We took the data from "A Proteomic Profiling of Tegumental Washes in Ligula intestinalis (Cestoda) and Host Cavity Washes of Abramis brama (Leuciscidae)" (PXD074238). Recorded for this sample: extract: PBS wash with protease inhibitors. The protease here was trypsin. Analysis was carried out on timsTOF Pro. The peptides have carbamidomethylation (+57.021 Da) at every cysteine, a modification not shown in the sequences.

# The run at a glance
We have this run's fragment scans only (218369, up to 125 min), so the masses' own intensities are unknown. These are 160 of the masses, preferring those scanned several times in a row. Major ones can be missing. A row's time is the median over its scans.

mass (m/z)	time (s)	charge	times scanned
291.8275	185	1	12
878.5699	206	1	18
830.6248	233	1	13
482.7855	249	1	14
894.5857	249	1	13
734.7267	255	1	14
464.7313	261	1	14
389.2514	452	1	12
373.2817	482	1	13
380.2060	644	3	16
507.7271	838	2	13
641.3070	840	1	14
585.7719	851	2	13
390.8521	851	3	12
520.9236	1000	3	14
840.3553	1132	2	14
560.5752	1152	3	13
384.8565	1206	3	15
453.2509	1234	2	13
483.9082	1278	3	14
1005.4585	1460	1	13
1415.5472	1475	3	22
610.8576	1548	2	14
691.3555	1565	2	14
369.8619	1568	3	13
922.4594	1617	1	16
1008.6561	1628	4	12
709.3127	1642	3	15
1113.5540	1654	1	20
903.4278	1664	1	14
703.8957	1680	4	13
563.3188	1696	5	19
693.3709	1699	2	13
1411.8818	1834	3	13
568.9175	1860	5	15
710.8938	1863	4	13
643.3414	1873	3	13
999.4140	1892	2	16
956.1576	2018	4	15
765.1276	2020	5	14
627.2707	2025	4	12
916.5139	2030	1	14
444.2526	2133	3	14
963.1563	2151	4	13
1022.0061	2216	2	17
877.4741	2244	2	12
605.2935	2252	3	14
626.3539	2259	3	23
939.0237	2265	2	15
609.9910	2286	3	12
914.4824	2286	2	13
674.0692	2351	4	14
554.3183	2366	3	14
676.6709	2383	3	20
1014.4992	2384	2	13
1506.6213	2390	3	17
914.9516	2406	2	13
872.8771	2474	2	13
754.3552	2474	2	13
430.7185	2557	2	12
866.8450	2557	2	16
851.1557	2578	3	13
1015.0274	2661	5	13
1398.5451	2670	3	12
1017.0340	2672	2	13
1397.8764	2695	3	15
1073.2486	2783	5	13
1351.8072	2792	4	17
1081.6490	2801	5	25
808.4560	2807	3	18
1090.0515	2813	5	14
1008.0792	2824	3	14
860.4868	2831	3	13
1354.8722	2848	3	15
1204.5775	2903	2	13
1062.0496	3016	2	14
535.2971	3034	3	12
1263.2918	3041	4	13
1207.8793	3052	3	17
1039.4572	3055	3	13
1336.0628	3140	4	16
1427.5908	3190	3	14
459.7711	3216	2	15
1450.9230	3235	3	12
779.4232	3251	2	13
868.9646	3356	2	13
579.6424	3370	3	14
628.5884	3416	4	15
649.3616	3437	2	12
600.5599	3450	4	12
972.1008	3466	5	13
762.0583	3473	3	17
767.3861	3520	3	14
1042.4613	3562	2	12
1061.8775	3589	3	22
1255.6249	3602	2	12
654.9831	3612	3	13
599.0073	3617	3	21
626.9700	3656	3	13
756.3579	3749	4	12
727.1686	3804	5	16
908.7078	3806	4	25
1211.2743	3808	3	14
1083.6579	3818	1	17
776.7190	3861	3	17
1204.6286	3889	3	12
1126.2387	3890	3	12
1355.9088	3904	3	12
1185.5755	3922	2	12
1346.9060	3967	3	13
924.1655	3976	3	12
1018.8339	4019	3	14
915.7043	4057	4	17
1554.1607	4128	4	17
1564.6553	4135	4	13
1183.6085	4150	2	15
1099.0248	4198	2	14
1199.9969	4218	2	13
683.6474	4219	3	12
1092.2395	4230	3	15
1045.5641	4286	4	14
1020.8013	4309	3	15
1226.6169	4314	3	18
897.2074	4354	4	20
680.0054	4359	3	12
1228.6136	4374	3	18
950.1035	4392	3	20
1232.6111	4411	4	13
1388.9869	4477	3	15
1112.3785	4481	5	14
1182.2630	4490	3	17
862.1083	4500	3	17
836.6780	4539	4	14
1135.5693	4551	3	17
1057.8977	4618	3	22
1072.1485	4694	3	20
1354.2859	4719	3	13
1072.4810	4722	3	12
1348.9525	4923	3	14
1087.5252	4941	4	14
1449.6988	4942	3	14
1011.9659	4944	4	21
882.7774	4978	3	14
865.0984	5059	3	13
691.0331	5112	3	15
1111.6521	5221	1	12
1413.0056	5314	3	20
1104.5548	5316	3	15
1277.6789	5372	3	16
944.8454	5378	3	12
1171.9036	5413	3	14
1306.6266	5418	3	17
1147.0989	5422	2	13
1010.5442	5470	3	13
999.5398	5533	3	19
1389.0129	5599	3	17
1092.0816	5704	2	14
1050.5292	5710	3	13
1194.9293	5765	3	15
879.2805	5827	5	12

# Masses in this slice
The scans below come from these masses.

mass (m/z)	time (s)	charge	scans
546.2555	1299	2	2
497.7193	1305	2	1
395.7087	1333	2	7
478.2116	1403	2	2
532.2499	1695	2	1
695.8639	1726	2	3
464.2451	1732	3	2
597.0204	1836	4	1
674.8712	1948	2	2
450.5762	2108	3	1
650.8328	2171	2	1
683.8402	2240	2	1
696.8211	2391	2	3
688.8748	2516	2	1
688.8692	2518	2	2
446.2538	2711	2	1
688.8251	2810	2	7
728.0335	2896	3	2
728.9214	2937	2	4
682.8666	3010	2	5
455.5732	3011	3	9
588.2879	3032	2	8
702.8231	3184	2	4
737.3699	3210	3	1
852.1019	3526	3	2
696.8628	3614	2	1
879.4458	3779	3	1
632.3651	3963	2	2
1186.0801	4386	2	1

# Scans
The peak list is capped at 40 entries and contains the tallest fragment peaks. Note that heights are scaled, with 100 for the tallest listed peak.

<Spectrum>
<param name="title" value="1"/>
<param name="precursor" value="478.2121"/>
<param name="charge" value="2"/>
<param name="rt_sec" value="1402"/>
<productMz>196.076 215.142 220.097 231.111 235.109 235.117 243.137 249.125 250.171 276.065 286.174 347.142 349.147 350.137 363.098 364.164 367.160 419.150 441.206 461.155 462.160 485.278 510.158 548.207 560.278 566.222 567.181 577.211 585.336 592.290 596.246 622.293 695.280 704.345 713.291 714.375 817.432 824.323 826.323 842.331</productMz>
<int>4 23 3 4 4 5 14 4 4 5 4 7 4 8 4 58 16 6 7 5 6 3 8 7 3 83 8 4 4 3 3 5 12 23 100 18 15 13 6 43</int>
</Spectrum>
Assigned peaks:
ion	m/z
y3 +CGK	364.164
y5 +SD	566.222
y6 +F	713.291
y7 +E	842.331
y4-NH3	462.160
y5-H2O	548.207
y6-H2O	695.280
y7-H2O	824.323
int(FS)	235.109
int(DC)	276.065
int(FSD)	350.137
int(SDC)	363.098
Suggested sequence: LEFSDCGK
Confidence: fairly confident
Next best: none close

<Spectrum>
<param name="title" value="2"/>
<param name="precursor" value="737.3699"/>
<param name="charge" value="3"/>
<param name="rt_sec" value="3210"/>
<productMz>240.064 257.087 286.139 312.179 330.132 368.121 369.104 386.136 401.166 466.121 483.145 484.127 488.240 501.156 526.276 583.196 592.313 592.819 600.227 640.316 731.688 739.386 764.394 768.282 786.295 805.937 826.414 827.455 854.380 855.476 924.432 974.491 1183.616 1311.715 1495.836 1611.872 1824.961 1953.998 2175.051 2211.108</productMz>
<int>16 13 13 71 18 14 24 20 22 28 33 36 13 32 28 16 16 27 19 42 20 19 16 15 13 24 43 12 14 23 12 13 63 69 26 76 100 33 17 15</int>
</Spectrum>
Assigned peaks:
ion	m/z
y2 +HR	312.179
y4 +VD	526.276
y5 +N	640.316
y6 +V	739.386
y7 +S	826.414
y10 +PLF	1183.616
y10^2	592.313
y11 +K	1311.715
y13 +AI	1495.836
y14^2 +D	805.937
y15^2 +V	855.476
y16 +D	1824.961
y17 +E	1953.998
b2 +[Formyl]-NN	257.087
b3 +E	386.136
b4 +D	501.156
b5 +V	600.227
b7 +DA	786.295
b2-NH3	240.064
b3-H2O	368.121
b3-NH3	369.104
b4-H2O	483.145
b4-NH3	484.127
b5-NH3	583.196
b7-H2O	768.282
prec-NH3^3	731.688
int(VDA)	286.139
int(DVD)	330.132
int(DVDA)	401.166
Suggested sequence: [Formyl]-NNEDVDAIKPLFSVNVDHR
Confidence: leaning
Next best: none close

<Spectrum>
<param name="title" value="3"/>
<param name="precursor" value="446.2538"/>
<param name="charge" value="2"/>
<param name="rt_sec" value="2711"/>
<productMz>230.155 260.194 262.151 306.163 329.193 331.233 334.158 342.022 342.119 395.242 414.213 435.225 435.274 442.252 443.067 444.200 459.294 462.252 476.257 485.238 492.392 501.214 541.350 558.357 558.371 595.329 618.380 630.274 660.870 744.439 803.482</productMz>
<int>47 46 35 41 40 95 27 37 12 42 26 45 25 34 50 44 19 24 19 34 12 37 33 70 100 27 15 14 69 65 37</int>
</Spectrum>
Assigned peaks:
ion	m/z
y2 +LK	260.194
y3 +A	331.233
y4 +Q	459.294
y5 +V	558.357
y6 +W	744.439
b2 +FW	334.158
a2	306.163
int(WVQ)	414.213
Suggested sequence: FWVQALK
Confidence: confident
Next best: none close

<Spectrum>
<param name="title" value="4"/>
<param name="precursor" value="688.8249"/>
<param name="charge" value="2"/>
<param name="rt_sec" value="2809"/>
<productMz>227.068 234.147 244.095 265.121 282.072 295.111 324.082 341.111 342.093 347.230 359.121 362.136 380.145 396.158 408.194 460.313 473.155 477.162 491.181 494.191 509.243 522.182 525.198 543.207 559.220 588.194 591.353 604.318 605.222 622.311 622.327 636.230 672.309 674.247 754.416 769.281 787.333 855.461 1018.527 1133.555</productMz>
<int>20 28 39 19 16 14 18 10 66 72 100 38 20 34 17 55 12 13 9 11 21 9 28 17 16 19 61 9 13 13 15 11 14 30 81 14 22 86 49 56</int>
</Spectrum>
Assigned peaks:
ion	m/z
y2 +SK	234.147
y3 +L	347.230
y4 +I	460.313
y5 +M	591.353
y6 +Y	754.416
y7 +T	855.461
y8 +Y	1018.527
y9 +D	1133.555
b2 +DQ	244.095
b3 +D	359.121
b4 +Y	522.182
y10-H2O^2	622.311
b2-NH3	227.068
b3-H2O	341.111
b3-NH3	342.093
b5-H2O	605.222
a4	494.191
int(YM)	295.111
int(DYT-H2O)	362.136
int(DYT)	380.145
int(TYM)	396.158
int(YMI)	408.194
int(TYMI)	509.243
int(DYTY)	543.207
int(YTYM)	559.220
Suggested sequence: DQDYTYMILSK
Confidence: confident
Next best: none close

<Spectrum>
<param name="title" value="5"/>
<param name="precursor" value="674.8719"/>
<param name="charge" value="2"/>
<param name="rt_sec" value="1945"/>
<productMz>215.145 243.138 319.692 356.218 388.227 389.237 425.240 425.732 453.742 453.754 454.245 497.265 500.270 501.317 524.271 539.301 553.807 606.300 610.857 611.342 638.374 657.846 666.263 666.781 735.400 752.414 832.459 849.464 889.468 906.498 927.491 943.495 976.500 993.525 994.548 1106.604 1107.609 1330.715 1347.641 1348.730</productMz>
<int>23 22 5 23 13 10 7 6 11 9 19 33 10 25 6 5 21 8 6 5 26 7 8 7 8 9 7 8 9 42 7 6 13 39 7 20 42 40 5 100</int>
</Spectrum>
Assigned peaks:
ion	m/z
y3 +NVR	388.227
y4 +I	501.317
y5 +H	638.374
y6 +N	752.414
y7 +P	849.464
y7^2	425.240
y8 +G	906.498
y8^2	453.754
y9 +S	993.525
y9^2	497.265
y10 +L	1106.604
y10^2	553.807
b2 +EL	243.138
b3 +L	356.218
b5 +SG	500.270
y6-NH3	735.400
y7-NH3	832.459
y8-NH3	889.468
y9-NH3	976.500
b9-H2O	943.495
prec	1348.730
Suggested sequence: ELLSGPNHINVR
Confidence: confident
Next best: none close

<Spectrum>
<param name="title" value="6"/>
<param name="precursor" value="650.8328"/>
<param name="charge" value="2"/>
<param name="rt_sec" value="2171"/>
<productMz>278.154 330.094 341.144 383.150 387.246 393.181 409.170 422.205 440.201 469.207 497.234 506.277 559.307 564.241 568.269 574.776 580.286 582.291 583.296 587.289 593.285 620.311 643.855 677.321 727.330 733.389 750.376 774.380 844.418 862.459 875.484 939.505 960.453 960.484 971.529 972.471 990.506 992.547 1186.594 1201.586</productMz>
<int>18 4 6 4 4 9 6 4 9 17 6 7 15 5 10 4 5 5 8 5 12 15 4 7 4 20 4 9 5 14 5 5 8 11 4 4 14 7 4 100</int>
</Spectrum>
Assigned peaks:
ion	m/z
y2 +MK	278.154
y3 +D	393.181
y5 +NL	620.311
y6 +I	733.389
y10	1201.586
b5	568.269
y7-NH3	844.418
y8-NH3	972.471
b4-H2O	422.205
int(PDQ)	341.144
int(PDQQ)	469.207
int(PDQQI)	582.291
Suggested sequence: VPDQQINLDMK
Confidence: confident
Next best: none close

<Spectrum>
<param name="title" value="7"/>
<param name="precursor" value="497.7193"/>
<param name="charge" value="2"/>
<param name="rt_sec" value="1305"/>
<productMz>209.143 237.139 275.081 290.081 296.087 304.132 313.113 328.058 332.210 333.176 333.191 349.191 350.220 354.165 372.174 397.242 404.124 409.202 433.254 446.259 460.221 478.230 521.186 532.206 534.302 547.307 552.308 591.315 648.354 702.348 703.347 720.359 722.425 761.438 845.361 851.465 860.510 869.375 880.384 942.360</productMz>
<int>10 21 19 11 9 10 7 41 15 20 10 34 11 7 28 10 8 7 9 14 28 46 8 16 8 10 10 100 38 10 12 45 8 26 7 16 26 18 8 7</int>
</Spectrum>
Assigned peaks:
ion	m/z
y3 +MAK	349.191
y4 +E	478.230
y5 +L	591.315
y6 +E	720.359
y7 +C	880.384
b2 +NC	275.081
b3 +E	404.124
y4-H2O	460.221
y6-H2O	702.348
int(CE)	290.081
int(ELE-H2O)	354.165
int(ELE)	372.174
int(CELE)	532.206
Suggested sequence: NCELEMAK
Confidence: tentative
Next best: NCEIEMAK, tentative
Mass alone cannot separate the I and L versions.

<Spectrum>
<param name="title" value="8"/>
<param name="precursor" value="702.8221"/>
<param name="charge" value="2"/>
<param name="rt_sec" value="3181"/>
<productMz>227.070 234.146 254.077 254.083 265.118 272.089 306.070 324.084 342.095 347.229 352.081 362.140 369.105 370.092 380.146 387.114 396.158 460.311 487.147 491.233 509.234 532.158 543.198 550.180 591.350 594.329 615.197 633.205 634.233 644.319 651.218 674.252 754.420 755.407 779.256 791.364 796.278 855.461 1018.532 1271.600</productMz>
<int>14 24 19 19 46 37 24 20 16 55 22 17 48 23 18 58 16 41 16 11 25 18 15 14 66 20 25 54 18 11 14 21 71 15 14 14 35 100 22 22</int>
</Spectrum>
Compared with scan 4, the neutral mass is about 27.99 Da heavier. The peaks in common include that scan's y2, y3, y4, y5, y6, y7 and y8. Shifted by that mass: scan 4's b2 to 272.089, b3 to 387.114, b4 to 550.180.
Assigned peaks:
ion	m/z
y2 +SK	234.146
y3 +L	347.229
y4 +I	460.311
y5 +M	591.350
y6 +Y	754.420
y7 +T	855.461
y8 +Y	1018.532
b2 +[Formyl]-DQ	272.089
b3 +D	387.114
b4 +Y	550.180
b5 +T	651.218
b2-H2O	254.077
b3-H2O	369.105
b3-NH3	370.092
b4-H2O	532.158
b5-H2O	633.205
b6-H2O	796.278
int(YT)	265.118
int(DYT)	380.146
int(TYM)	396.158
Suggested sequence: [Formyl]-DQDYTYMILSK
Confidence: fairly confident
Next best: none close

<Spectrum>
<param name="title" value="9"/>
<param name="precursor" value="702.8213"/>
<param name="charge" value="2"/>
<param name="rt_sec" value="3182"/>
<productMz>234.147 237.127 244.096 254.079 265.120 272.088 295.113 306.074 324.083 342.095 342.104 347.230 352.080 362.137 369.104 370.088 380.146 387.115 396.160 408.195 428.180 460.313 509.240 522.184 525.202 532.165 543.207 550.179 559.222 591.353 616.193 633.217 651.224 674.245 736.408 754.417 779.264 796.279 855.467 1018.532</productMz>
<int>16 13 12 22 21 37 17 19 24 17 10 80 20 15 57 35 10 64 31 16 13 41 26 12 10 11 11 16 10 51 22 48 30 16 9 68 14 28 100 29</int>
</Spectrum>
Same precursor as scan 8 and at about the same time. Shared peaks include scan 8's b5, y2, y3, y4, y5, y6, y7 and y8.
Assigned peaks:
ion	m/z
y2 +SK	234.147
y3 +L	347.230
y4 +I	460.313
y5 +M	591.353
y6 +Y	754.417
y7 +T	855.467
y8 +Y	1018.532
b2 +[Formyl]-DQ	272.088
b3 +D	387.115
b4 +Y	550.179
b5 +T	651.224
y6-H2O	736.408
b2-H2O	254.079
b3-H2O	369.104
b3-NH3	370.088
b4-H2O	532.165
b5-H2O	633.217
b6-H2O	796.279
a2	244.096
a4	522.184
int(YT)	265.120
int(YM)	295.113
int(DYT-H2O)	362.137
int(DYT)	380.146
int(TYM)	396.160
int(YMI)	408.195
int(YTY)	428.180
int(TYMI)	509.240
int(DYTY)	543.207
int(YTYM)	559.222
Suggested sequence: [Formyl]-DQDYTYMILSK
Confidence: fairly confident
Next best: none close

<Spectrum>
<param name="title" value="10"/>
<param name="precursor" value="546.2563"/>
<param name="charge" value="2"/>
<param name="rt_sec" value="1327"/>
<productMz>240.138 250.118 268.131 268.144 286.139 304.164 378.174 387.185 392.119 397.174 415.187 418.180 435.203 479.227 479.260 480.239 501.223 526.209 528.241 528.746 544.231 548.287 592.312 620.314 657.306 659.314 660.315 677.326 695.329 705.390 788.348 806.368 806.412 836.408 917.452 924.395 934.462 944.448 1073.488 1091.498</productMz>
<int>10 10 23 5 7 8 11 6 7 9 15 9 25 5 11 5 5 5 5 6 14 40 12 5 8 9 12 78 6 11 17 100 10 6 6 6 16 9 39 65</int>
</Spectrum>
Assigned peaks:
ion	m/z
y2 +ER	304.164
y3 +M	435.203
y4 +L	548.287
y5 +E	677.326
y6 +E	806.368
y7 +K	934.462
b2 +[Formyl]-EK	286.139
b3 +E	415.187
b4 +E	544.231
b5 +L	657.306
b6 +M	788.348
y3-NH3	418.180
y5-H2O	659.314
y5-NH3	660.315
y7-NH3	917.452
b2-H2O	268.131
b3-H2O	397.174
b4-H2O	526.209
a3	387.185
prec	1091.498
Suggested sequence: [Formyl]-EKEELMER
Confidence: fairly confident
Next best: none close

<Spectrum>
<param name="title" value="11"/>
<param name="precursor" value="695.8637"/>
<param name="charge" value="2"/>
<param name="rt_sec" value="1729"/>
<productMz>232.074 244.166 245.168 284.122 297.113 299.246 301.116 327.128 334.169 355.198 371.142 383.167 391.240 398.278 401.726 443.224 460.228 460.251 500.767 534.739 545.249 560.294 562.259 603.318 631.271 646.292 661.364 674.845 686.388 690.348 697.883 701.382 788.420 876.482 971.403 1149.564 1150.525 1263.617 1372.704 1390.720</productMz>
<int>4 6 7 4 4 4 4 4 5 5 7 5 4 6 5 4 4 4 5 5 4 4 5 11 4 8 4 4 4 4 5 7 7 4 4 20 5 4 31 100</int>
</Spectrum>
Assigned peaks:
ion	m/z
y2 +PK	244.166
y6	701.382
y7 +S	788.420
y10 +TME	1149.564
b5	603.318
b6 +S	690.348
y3-H2O	355.198
b9-H2O^2	500.767
prec	1390.720
Suggested sequence: KITMESLQSEPK
Confidence: fairly confident
Next best: none close

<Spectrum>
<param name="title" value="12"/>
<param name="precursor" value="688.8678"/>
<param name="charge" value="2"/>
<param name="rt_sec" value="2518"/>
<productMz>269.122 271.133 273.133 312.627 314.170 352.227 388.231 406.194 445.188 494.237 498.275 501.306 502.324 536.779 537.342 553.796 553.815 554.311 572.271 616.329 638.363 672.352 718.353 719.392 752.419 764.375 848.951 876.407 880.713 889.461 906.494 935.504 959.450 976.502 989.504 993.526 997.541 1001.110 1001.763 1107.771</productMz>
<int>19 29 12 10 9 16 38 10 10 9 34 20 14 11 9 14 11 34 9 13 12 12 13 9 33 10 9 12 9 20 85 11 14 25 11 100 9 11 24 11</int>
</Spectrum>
Compared with scan 5, the neutral mass is about 27.99 Da heavier. Recurring here: scan 5's y3, y4, y5, y6, y8, y9 and y10^2. Moved by the same mass: scan 5's b2 to 271.133.
Assigned peaks:
ion	m/z
y3 +NVR	388.231
y4 +I	501.306
y5 +H	638.363
y6 +N	752.419
y8 +GP	906.494
y9 +S	993.526
y10^2 +L	553.815
b2 +[Formyl]-EL	271.133
b8	876.407
b9 +I	989.504
y8-NH3	889.461
y9-NH3	976.502
int(GPN)	269.122
Suggested sequence: [Formyl]-ELLSGPNHINVR
Confidence: fairly confident
Next best: none close

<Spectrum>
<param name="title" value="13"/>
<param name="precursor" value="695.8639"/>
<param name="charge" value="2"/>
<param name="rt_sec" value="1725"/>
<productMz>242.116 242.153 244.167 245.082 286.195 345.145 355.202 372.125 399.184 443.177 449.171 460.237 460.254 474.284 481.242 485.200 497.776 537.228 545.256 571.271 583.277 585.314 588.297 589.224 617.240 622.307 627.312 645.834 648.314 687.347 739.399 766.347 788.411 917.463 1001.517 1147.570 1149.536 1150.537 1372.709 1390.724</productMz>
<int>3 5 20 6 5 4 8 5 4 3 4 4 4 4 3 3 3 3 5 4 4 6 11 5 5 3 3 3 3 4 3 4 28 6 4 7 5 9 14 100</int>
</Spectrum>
Assigned peaks:
ion	m/z
y2 +PK	244.167
y4 +SE	460.237
y5 +Q	588.297
y7 +SL	788.411
y8 +E	917.463
y10 +TM	1149.536
b10	1147.570
y3-H2O	355.202
y5-NH3	571.271
b5-H2O	585.314
b9-NH3	1001.517
prec-NH3^2	687.347
prec	1390.724
int(TMES)	449.171
Suggested sequence: KITMESLQSEPK
Confidence: confident
Next best: none close

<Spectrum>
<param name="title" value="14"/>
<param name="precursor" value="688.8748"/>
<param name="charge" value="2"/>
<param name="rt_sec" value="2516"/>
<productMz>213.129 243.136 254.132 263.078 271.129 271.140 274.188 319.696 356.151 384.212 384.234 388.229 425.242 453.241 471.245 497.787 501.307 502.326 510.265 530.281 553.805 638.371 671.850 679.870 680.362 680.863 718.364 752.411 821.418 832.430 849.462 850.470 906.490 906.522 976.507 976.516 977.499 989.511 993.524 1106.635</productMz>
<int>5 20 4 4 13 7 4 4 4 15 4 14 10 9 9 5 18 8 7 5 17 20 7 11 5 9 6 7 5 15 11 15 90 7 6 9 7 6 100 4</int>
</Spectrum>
The same precursor as scan 12 and at about the same time. Shared peaks include scan 12's b9, y3, y4, y5, y6, y8, y9 and y10^2.
Assigned peaks:
ion	m/z
y2 +VR	274.188
y3 +N	388.229
y4 +I	501.307
y5 +H	638.371
y6 +N	752.411
y7 +P	849.462
y7^2	425.242
y8 +G	906.490
y9 +S	993.524
y10^2 +L	553.805
b2 +[Formyl]-EL	271.129
b3 +L	384.212
b4 +S	471.245
b9	989.511
y7-NH3	832.430
y9-NH3	976.507
b4-H2O	453.241
b5-H2O	510.265
a2	243.136
prec-H2O^2	679.870
prec-NH3^2	680.362
Suggested sequence: [Formyl]-ELLSGPNHINVR
Confidence: fairly confident
Next best: none close

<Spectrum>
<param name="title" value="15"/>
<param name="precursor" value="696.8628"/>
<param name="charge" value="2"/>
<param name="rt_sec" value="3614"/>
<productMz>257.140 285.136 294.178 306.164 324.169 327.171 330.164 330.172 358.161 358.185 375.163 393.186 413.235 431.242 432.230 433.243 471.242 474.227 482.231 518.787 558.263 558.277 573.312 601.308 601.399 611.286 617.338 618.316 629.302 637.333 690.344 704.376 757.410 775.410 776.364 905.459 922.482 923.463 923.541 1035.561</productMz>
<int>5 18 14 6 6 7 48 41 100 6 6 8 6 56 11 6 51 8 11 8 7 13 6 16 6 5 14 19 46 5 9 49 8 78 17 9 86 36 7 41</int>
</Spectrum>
Assigned peaks:
ion	m/z
y2 +FK	294.178
y3 +H	431.242
y5 +SV	617.338
y6 +S	704.376
y7 +A	775.410
y8 +F	922.482
y9 +L	1035.561
b3 +[Formyl]-TDL	358.161
b4 +L	471.242
b5 +F	618.316
y7-H2O	757.410
y8-NH3	905.459
a3	330.164
int(HF-CO)	257.140
int(HF)	285.136
int(SVH)	324.169
Suggested sequence: [Formyl]-TDLLFASSVHFK
Confidence: fairly confident
Next best: none close

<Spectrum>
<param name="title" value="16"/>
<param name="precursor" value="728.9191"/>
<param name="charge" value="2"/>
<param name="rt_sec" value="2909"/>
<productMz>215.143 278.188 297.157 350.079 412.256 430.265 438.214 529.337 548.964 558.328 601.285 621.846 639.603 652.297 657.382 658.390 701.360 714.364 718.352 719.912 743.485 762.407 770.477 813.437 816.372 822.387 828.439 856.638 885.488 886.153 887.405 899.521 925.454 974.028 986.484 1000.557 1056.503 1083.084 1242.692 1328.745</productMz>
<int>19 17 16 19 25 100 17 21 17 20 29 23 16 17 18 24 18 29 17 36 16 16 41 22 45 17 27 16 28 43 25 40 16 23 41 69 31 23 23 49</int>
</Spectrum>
Assigned peaks:
ion	m/z
y4	430.265
y5 +V	529.337
y6 +Q	657.382
y7 +L	770.477
y8 +E	899.521
y9 +T	1000.557
y11 +LE	1242.692
y11^2	621.846
b2 +TI	215.143
y4-H2O	412.256
prec-H2O^2	719.912
Suggested sequence: TILETELQVPVSK
Confidence: confident
Next best: none close

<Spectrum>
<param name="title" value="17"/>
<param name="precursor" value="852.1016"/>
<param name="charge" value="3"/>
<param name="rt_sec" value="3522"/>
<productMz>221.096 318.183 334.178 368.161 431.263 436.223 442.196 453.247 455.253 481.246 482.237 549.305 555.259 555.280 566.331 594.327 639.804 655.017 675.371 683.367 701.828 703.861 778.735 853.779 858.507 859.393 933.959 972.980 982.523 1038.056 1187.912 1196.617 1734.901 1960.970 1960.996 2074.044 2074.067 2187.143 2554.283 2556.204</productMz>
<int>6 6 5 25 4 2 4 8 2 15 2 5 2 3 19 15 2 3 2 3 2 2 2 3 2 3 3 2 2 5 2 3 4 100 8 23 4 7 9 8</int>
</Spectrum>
Assigned peaks:
ion	m/z
y11^2	639.804
y12^2 +K	703.861
y15 +SQI	1734.901
y17 +PE	1960.970
y18 +L	2074.067
y19 +L	2187.143
b2 +YG	221.096
b3 +F	368.161
b4 +L	481.246
b5 +L	594.327
a5	566.331
prec	2554.283
int(GFL)	318.183
int(GFLL)	431.263
int(PESQ)	442.196
int(PESQI)	555.280
Suggested sequence: YGFLLPESQIKPTCEETMLAVK
Confidence: fairly confident
Next best: none close

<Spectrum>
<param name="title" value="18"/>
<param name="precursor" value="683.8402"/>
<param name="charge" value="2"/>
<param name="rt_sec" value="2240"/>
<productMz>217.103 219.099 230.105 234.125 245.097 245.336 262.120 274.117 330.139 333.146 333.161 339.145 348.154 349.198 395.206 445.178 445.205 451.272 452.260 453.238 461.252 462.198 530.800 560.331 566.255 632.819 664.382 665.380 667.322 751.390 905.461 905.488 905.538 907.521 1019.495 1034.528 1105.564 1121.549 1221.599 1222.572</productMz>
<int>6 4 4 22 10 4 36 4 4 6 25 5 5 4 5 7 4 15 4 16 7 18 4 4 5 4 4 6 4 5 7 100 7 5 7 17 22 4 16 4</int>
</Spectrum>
Assigned peaks:
ion	m/z
y3 +YIR	451.272
y5 +NV	664.382
y8 +PGS	905.488
y8^2	453.238
y9 +E	1034.528
y10 +A	1105.564
b2 +NF	262.120
b3 +A	333.161
b4 +E	462.198
b2-NH3	245.097
b4-NH3	445.178
a2	234.125
int(FAE)	348.154
Suggested sequence: NFAEPGSNVYIR
Confidence: tentative
Next best: NFAEPGSNVYLR, doubtful
Mass alone cannot separate the I and L versions.

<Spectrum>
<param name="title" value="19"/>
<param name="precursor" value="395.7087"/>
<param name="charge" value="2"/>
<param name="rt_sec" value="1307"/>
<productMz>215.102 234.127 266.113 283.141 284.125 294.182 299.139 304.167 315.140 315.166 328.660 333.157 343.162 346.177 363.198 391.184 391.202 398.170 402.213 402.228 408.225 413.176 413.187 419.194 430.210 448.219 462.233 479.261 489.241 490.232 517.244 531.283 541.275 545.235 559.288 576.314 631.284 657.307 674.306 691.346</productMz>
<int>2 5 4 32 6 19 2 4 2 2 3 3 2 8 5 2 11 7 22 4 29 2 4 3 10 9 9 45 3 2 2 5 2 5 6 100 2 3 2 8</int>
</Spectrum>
Assigned peaks:
ion	m/z
y2 +FK	294.182
y3 +N	408.225
y4 +A	479.261
y5 +P	576.314
y6 +D	691.346
y6^2	346.177
b2 +VD	215.102
y3-NH3	391.202
y4-NH3	462.233
y5-NH3	559.288
y6-NH3	674.306
int(PAN)	283.141
int(DPA)	284.125
int(ANF)	333.157
int(DPAN)	398.170
int(PANF)	430.210
Suggested sequence: VDPANFK
Confidence: fairly confident
Next best: none close

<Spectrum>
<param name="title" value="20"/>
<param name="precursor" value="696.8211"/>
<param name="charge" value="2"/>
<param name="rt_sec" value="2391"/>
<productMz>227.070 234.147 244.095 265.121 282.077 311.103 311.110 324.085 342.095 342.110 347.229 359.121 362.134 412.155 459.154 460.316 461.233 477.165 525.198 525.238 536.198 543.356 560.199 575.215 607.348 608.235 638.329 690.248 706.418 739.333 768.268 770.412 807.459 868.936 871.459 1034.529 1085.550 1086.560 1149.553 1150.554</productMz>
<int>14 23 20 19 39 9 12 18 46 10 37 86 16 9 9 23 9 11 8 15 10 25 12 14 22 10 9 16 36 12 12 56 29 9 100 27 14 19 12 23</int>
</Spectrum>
Relative to scan 4, the neutral mass is about 15.99 Da heavier. Shared peaks include that scan's b2, b3, y2, y3 and y4. Moved by the same mass: scan 4's y5 to 607.348, y6 to 770.412, y7 to 871.459, y8 to 1034.529, y9 to 1149.553.
Assigned peaks:
ion	m/z
y2 +SK	234.147
y3 +L	347.229
y4 +I	460.316
y5 +M[Oxidation]	607.348
y6 +Y	770.412
y7 +T	871.459
y8 +Y	1034.529
y9 +D	1149.553
b2 +DQ	244.095
b3 +D	359.121
y5-CH4SO	543.356
y6-CH4SO	706.418
y7-CH4SO	807.459
y9-CH4SO	1085.550
b2-NH3	227.070
b3-NH3	342.095
int(YT)	265.121
int(YM[Oxidation])	311.110
int(TYM[Oxidation])	412.155
int(TYM[Oxidation]I)	525.238
int(YTYM[Oxidation])	575.215
y9-CH4SO M+1	1086.560
Suggested sequence: DQDYTYM[Oxidation]ILSK
Confidence: confident
Next best: none close

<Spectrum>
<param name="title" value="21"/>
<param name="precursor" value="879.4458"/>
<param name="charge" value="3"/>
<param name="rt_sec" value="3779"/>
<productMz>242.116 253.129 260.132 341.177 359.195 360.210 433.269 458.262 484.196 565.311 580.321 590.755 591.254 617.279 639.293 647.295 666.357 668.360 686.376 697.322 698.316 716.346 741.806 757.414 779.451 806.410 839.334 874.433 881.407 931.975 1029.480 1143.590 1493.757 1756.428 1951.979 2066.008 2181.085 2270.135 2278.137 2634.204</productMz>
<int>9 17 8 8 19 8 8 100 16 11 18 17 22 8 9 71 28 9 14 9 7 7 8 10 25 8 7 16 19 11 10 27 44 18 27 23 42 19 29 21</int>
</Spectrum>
Assigned peaks:
ion	m/z
y2 +PH	253.129
y10	1143.590
y20	2066.008
y22 +VL	2278.137
b4	359.195
b5 +V	458.262
b7 +LD	686.376
b8 +A	757.414
b16	1493.757
b3-H2O	242.116
b7-H2O	668.360
Suggested sequence: TTGVVLDAGDGVTHAVPIYEGFAIPH
Confidence: fairly confident
Next best: none close

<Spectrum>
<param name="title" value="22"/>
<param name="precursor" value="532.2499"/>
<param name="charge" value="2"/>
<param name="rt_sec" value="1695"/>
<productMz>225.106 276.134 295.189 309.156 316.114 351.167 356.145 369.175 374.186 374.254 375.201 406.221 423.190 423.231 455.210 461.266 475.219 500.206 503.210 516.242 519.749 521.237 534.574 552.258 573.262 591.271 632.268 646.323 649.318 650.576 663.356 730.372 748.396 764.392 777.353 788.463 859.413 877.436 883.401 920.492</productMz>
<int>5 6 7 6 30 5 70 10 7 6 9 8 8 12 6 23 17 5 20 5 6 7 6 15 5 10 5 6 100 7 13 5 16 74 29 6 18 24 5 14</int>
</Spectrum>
Assigned peaks:
ion	m/z
y3 +EFK	423.231
y4 +E	552.258
y5 +P	649.318
y6 +V	748.396
y7 +E	877.436
b3 +GEE	316.114
y6-H2O	730.372
y7-H2O	859.413
int(PEE)	356.145
Suggested sequence: GEEVPEEFK
Confidence: fairly confident
Next best: none close

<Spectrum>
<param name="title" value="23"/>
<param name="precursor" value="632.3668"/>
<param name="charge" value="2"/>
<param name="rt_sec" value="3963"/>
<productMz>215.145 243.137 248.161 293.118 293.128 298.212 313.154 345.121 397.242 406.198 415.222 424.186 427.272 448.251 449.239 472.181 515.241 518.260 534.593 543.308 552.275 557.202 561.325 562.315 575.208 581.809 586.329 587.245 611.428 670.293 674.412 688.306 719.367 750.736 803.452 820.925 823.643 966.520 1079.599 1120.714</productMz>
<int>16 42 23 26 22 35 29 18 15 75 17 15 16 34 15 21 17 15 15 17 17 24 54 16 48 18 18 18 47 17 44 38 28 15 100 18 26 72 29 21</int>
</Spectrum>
Assigned peaks:
ion	m/z
y2 +TK	248.161
y5 +LEA	561.325
y6 +I	674.412
y7 +E	803.452
y8 +Y	966.520
y9 +L	1079.599
b3 +LAL	298.212
y5-H2O	543.308
int(LYE)	406.198
int(LEAT)	415.222
Suggested sequence: LALYEILEATK
Confidence: confident
Next best: none close

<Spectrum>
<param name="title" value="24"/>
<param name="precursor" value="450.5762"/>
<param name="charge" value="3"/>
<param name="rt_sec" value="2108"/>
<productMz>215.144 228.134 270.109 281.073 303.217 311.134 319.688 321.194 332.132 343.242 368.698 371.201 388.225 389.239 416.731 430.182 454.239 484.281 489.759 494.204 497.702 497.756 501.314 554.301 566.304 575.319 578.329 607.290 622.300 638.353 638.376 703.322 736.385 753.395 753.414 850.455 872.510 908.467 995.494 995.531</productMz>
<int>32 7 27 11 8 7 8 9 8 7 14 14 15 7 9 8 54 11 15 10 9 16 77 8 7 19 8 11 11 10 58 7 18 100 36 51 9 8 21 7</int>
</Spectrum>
Relative to scan 5, this peptide measures about 0.98 Da heavier. The peaks in common include scan 5's y3, y4 and y5. Moved by the same mass, divided by the ion's charge: scan 5's y6 to 753.395, y7 to 850.455, y8^2 to 454.239, y9^2 to 497.756, y10^2 to 554.301.
Assigned peaks:
ion	m/z
y3 +NVR	388.225
y4 +I	501.314
y5 +H	638.376
y5^2	319.688
y6 +N[Deamidated]	753.395
y7 +P	850.455
y8^2 +G	454.239
y9^2 +S	497.756
y10^2 +L	554.301
y3-NH3	371.201
y4-NH3	484.281
y6-NH3	736.385
int(IN)	228.134
int(GPN[Deamidated])	270.109
Suggested sequence: ELLSGPN[Deamidated]HINVR
Confidence: confident
Next best: none close

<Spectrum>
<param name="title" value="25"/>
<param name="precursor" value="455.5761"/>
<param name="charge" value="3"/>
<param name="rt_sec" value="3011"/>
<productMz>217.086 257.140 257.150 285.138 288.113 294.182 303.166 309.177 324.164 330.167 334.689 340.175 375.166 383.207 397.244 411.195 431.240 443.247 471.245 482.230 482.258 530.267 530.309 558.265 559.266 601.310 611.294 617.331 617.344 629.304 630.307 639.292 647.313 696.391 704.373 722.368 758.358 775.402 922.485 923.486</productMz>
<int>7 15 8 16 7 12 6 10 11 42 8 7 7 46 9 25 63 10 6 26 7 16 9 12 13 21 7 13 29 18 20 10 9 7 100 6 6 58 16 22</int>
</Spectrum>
Compared with scan 15, the neutral mass is about 28.00 Da lighter. The peaks in common include scan 15's y2, y3, y5, y6, y7 and y8. Moved by the same mass: that scan's b4 to 443.247.
Assigned peaks:
ion	m/z
y2 +FK	294.182
y3 +H	431.240
y4 +V	530.309
y5 +S	617.344
y5^2	309.177
y6 +S	704.373
y7 +A	775.402
y8 +F	922.485
b2 +TD	217.086
b3 +L	330.167
b4 +L	443.247
y4-NH3^2	257.140
int(HF)	285.138
Suggested sequence: TDLLFASSVHFK
Confidence: confident
Next best: none close

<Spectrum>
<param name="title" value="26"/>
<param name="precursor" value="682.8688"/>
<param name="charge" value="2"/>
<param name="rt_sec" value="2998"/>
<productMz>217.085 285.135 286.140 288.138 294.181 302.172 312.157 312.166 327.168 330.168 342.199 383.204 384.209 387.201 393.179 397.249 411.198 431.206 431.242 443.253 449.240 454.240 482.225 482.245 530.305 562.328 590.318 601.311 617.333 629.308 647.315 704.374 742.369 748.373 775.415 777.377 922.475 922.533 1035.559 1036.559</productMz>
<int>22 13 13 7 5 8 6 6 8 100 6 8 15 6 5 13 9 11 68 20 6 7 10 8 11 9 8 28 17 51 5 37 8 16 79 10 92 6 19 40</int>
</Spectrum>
Same neutral mass as scan 25, at another charge and at about the same time. The peaks in common include scan 25's b4, y2, y3, y4, y5, y6, y7 and y8.
Assigned peaks:
ion	m/z
y2 +FK	294.181
y3 +H	431.242
y4 +V	530.305
y5 +S	617.333
y6 +S	704.374
y7 +A	775.415
y8 +F	922.475
y9 +L	1035.559
b2 +TD	217.085
b3 +L	330.168
b4 +L	443.253
b5 +F	590.318
b7 +AS	748.373
b3-H2O	312.157
a3	302.172
int(HF)	285.135
int(DLL)	342.199
int(FASS)	393.179
int(SSVH)	411.198
Suggested sequence: TDLLFASSVHFK
Confidence: confident
Next best: none close

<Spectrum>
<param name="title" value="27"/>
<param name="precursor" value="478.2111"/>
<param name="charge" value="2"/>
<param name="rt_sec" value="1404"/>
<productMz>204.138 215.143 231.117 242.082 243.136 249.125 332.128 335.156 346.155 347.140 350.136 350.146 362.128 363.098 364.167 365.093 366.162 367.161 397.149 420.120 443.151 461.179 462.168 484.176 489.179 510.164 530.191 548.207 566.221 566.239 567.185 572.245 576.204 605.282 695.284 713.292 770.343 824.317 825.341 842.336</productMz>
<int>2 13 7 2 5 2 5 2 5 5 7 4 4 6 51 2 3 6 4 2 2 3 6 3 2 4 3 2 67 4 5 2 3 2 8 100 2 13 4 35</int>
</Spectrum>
Same precursor as scan 1 and at about the same time. Recurring here: that scan's y3, y5, y6 and y7.
Assigned peaks:
ion	m/z
y2 +GK	204.138
y3 +C	364.167
y5 +SD	566.221
y6 +F	713.292
y7 +E	842.336
b2 +LE	243.136
y3-H2O	346.155
y3-NH3	347.140
y4-H2O	461.179
y4-NH3	462.168
y5-H2O	548.207
y6-H2O	695.284
y7-H2O	824.317
a2	215.143
int(FSD-H2O)	332.128
int(FSD)	350.136
int(SDC)	363.098
int(SDCG)	420.120
int(FSDC)	510.164
Suggested sequence: LEFSDCGK
Confidence: fairly confident
Next best: none close

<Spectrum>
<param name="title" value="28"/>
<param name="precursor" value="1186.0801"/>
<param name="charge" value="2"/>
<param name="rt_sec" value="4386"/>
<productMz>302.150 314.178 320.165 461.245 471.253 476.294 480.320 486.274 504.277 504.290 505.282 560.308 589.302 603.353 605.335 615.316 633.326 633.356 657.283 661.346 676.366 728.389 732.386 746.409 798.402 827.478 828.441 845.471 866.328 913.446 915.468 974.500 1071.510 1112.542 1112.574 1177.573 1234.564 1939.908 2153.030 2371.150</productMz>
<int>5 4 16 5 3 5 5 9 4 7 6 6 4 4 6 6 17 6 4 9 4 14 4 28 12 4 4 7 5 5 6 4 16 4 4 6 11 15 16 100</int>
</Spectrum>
Assigned peaks:
ion	m/z
y6	661.346
y7 +H	798.402
y8 +D	913.446
y10 +TG	1071.510
y11 +Y	1234.564
y19	2153.030
y20^2 +A	1112.542
b3 +FAT	320.165
b5 +LA	504.277
b6 +E	633.326
b7 +L	746.409
b8 +V	845.471
b3-H2O	302.150
b5-H2O	486.274
b6-H2O	615.316
b7-H2O	728.389
b8-H2O	827.478
prec-NH3^2	1177.573
prec	2371.150
Suggested sequence: FATLAELVEYYTGDHGTLQDK
Confidence: confident
Next best: none close

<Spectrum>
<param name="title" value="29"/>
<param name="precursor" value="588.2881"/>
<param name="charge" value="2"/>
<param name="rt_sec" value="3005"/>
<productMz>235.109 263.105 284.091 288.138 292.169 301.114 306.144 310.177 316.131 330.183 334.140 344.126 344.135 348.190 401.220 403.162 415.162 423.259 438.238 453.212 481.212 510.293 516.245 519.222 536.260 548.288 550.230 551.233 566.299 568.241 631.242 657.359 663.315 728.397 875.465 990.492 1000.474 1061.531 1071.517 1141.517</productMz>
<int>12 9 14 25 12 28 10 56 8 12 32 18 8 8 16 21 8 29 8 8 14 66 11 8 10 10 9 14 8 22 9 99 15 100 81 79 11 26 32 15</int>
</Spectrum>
Assigned peaks:
ion	m/z
y2 +YK	310.177
y3 +L	423.259
y4 +S	510.293
y5 +F	657.359
y6 +A	728.397
y7 +F	875.465
y7^2	438.238
y8 +D	990.492
y9 +A	1061.531
b3 +NAD	301.114
b5 +FA	519.222
b3-NH3	284.091
int(FS)	235.109
int(AFS)	306.144
int(FSL-H2O)	330.183
int(ADF)	334.140
int(FSL)	348.190
int(FAFS)	453.212
Suggested sequence: NADFAFSLYK
Confidence: confident
Next best: none close

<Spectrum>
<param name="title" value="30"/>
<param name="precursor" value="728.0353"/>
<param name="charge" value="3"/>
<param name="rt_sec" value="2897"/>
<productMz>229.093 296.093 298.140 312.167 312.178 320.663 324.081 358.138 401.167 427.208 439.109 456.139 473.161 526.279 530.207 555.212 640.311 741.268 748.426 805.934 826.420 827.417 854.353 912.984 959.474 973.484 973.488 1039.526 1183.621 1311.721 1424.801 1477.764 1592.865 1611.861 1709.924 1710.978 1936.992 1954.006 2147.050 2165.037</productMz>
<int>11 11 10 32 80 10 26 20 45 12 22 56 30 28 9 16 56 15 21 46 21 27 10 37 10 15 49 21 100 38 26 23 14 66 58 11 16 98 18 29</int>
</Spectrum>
Assigned peaks:
ion	m/z
y2 +HR	312.178
y3 +D	427.208
y4 +V	526.279
y5 +N	640.311
y5^2	320.663
y7 +SV	826.420
y8 +F	973.484
y10 +PL	1183.621
y11 +K	1311.721
y12 +I	1424.801
y13^2 +A	748.426
y14^2 +D	805.934
y15 +V	1709.924
y16^2 +D	912.984
y17 +E	1954.006
b2 +NN	229.093
b3 +E	358.138
b4 +D	473.161
y14-H2O	1592.865
y17-NH3	1936.992
b4-NH3	456.139
b5-NH3	555.212
b7-NH3	741.268
b8-NH3	854.353
int(DVDA)	401.167
Suggested sequence: NNEDVDAIKPLFSVNVDHR
Confidence: confident
Next best: none close

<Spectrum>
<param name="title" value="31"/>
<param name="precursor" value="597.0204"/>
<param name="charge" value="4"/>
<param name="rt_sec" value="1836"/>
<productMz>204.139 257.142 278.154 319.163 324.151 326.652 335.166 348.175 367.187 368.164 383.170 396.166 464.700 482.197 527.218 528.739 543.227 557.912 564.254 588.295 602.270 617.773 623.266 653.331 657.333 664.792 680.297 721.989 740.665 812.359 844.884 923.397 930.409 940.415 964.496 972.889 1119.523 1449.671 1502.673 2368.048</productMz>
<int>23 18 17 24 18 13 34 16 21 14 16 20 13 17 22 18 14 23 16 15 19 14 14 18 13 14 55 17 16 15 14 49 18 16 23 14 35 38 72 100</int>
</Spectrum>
Assigned peaks:
ion	m/z
y3 +N[Deamidated]GK	319.163
y15	1502.673
y16^2 +W	844.884
b7	940.415
b3-NH3	396.166
b4-NH3	543.227
b5-NH3	680.297
b7-NH3	923.397
Suggested sequence: QFHFHWGSADDKGSEHTVN[Deamidated]GK
Confidence: tentative
Next best: none close

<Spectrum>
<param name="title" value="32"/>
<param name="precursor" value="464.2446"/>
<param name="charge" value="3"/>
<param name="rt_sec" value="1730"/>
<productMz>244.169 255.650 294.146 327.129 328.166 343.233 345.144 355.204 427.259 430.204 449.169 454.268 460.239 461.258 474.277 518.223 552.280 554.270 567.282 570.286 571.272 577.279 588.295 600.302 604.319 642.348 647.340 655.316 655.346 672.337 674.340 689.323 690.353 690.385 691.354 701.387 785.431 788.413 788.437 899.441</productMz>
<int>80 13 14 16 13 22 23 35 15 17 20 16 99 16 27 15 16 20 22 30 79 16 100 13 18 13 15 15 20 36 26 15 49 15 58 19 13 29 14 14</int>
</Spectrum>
Same neutral mass as scan 11, at another charge and at about the same time. Recurring here: scan 11's b6, y2, y6 and y7.
Assigned peaks:
ion	m/z
y2 +PK	244.169
y4 +SE	460.239
y5 +Q	588.295
y6 +L	701.387
y7 +S	788.413
b3 +KIT	343.233
b4 +M	474.277
b6 +ES	690.353
y3-H2O	355.204
y5-H2O	570.286
y5-NH3	571.272
y8-H2O	899.441
b6-H2O	672.337
b7-H2O	785.431
int(TMES)	449.169
Suggested sequence: KITMESLQSEPK
Confidence: confident
Next best: none close

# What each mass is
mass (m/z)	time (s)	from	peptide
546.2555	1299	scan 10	[Formyl]-EKEELMER
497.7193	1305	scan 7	NCELEMAK (I or L uncertain)
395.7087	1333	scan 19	VDPANFK
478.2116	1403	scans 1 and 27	LEFSDCGK
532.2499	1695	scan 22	GEEVPEEFK
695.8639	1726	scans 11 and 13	KITMESLQSEPK
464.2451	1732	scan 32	KITMESLQSEPK
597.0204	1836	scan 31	QFHFHWGSADDKGSEHTVN[Deamidated]GK (uncertain)
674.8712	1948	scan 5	ELLSGPNHINVR
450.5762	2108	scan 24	ELLSGPN[Deamidated]HINVR
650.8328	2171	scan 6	VPDQQINLDMK
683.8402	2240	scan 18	NFAEPGSNVYIR (I or L uncertain)
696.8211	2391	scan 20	DQDYTYM[Oxidation]ILSK
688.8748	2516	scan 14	[Formyl]-ELLSGPNHINVR
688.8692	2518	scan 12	[Formyl]-ELLSGPNHINVR
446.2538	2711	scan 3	FWVQALK
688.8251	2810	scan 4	DQDYTYMILSK
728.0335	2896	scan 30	NNEDVDAIKPLFSVNVDHR
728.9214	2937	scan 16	TILETELQVPVSK
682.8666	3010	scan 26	TDLLFASSVHFK
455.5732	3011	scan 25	TDLLFASSVHFK
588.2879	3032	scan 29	NADFAFSLYK
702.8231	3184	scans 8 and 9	[Formyl]-DQDYTYMILSK
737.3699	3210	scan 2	[Formyl]-NNEDVDAIKPLFSVNVDHR (uncertain)
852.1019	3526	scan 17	YGFLLPESQIKPTCEETMLAVK
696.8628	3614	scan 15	[Formyl]-TDLLFASSVHFK
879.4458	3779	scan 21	TTGVVLDAGDGVTHAVPIYEGFAIPH
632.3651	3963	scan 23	LALYEILEATK
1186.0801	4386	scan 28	FATLAELVEYYTGDHGTLQDK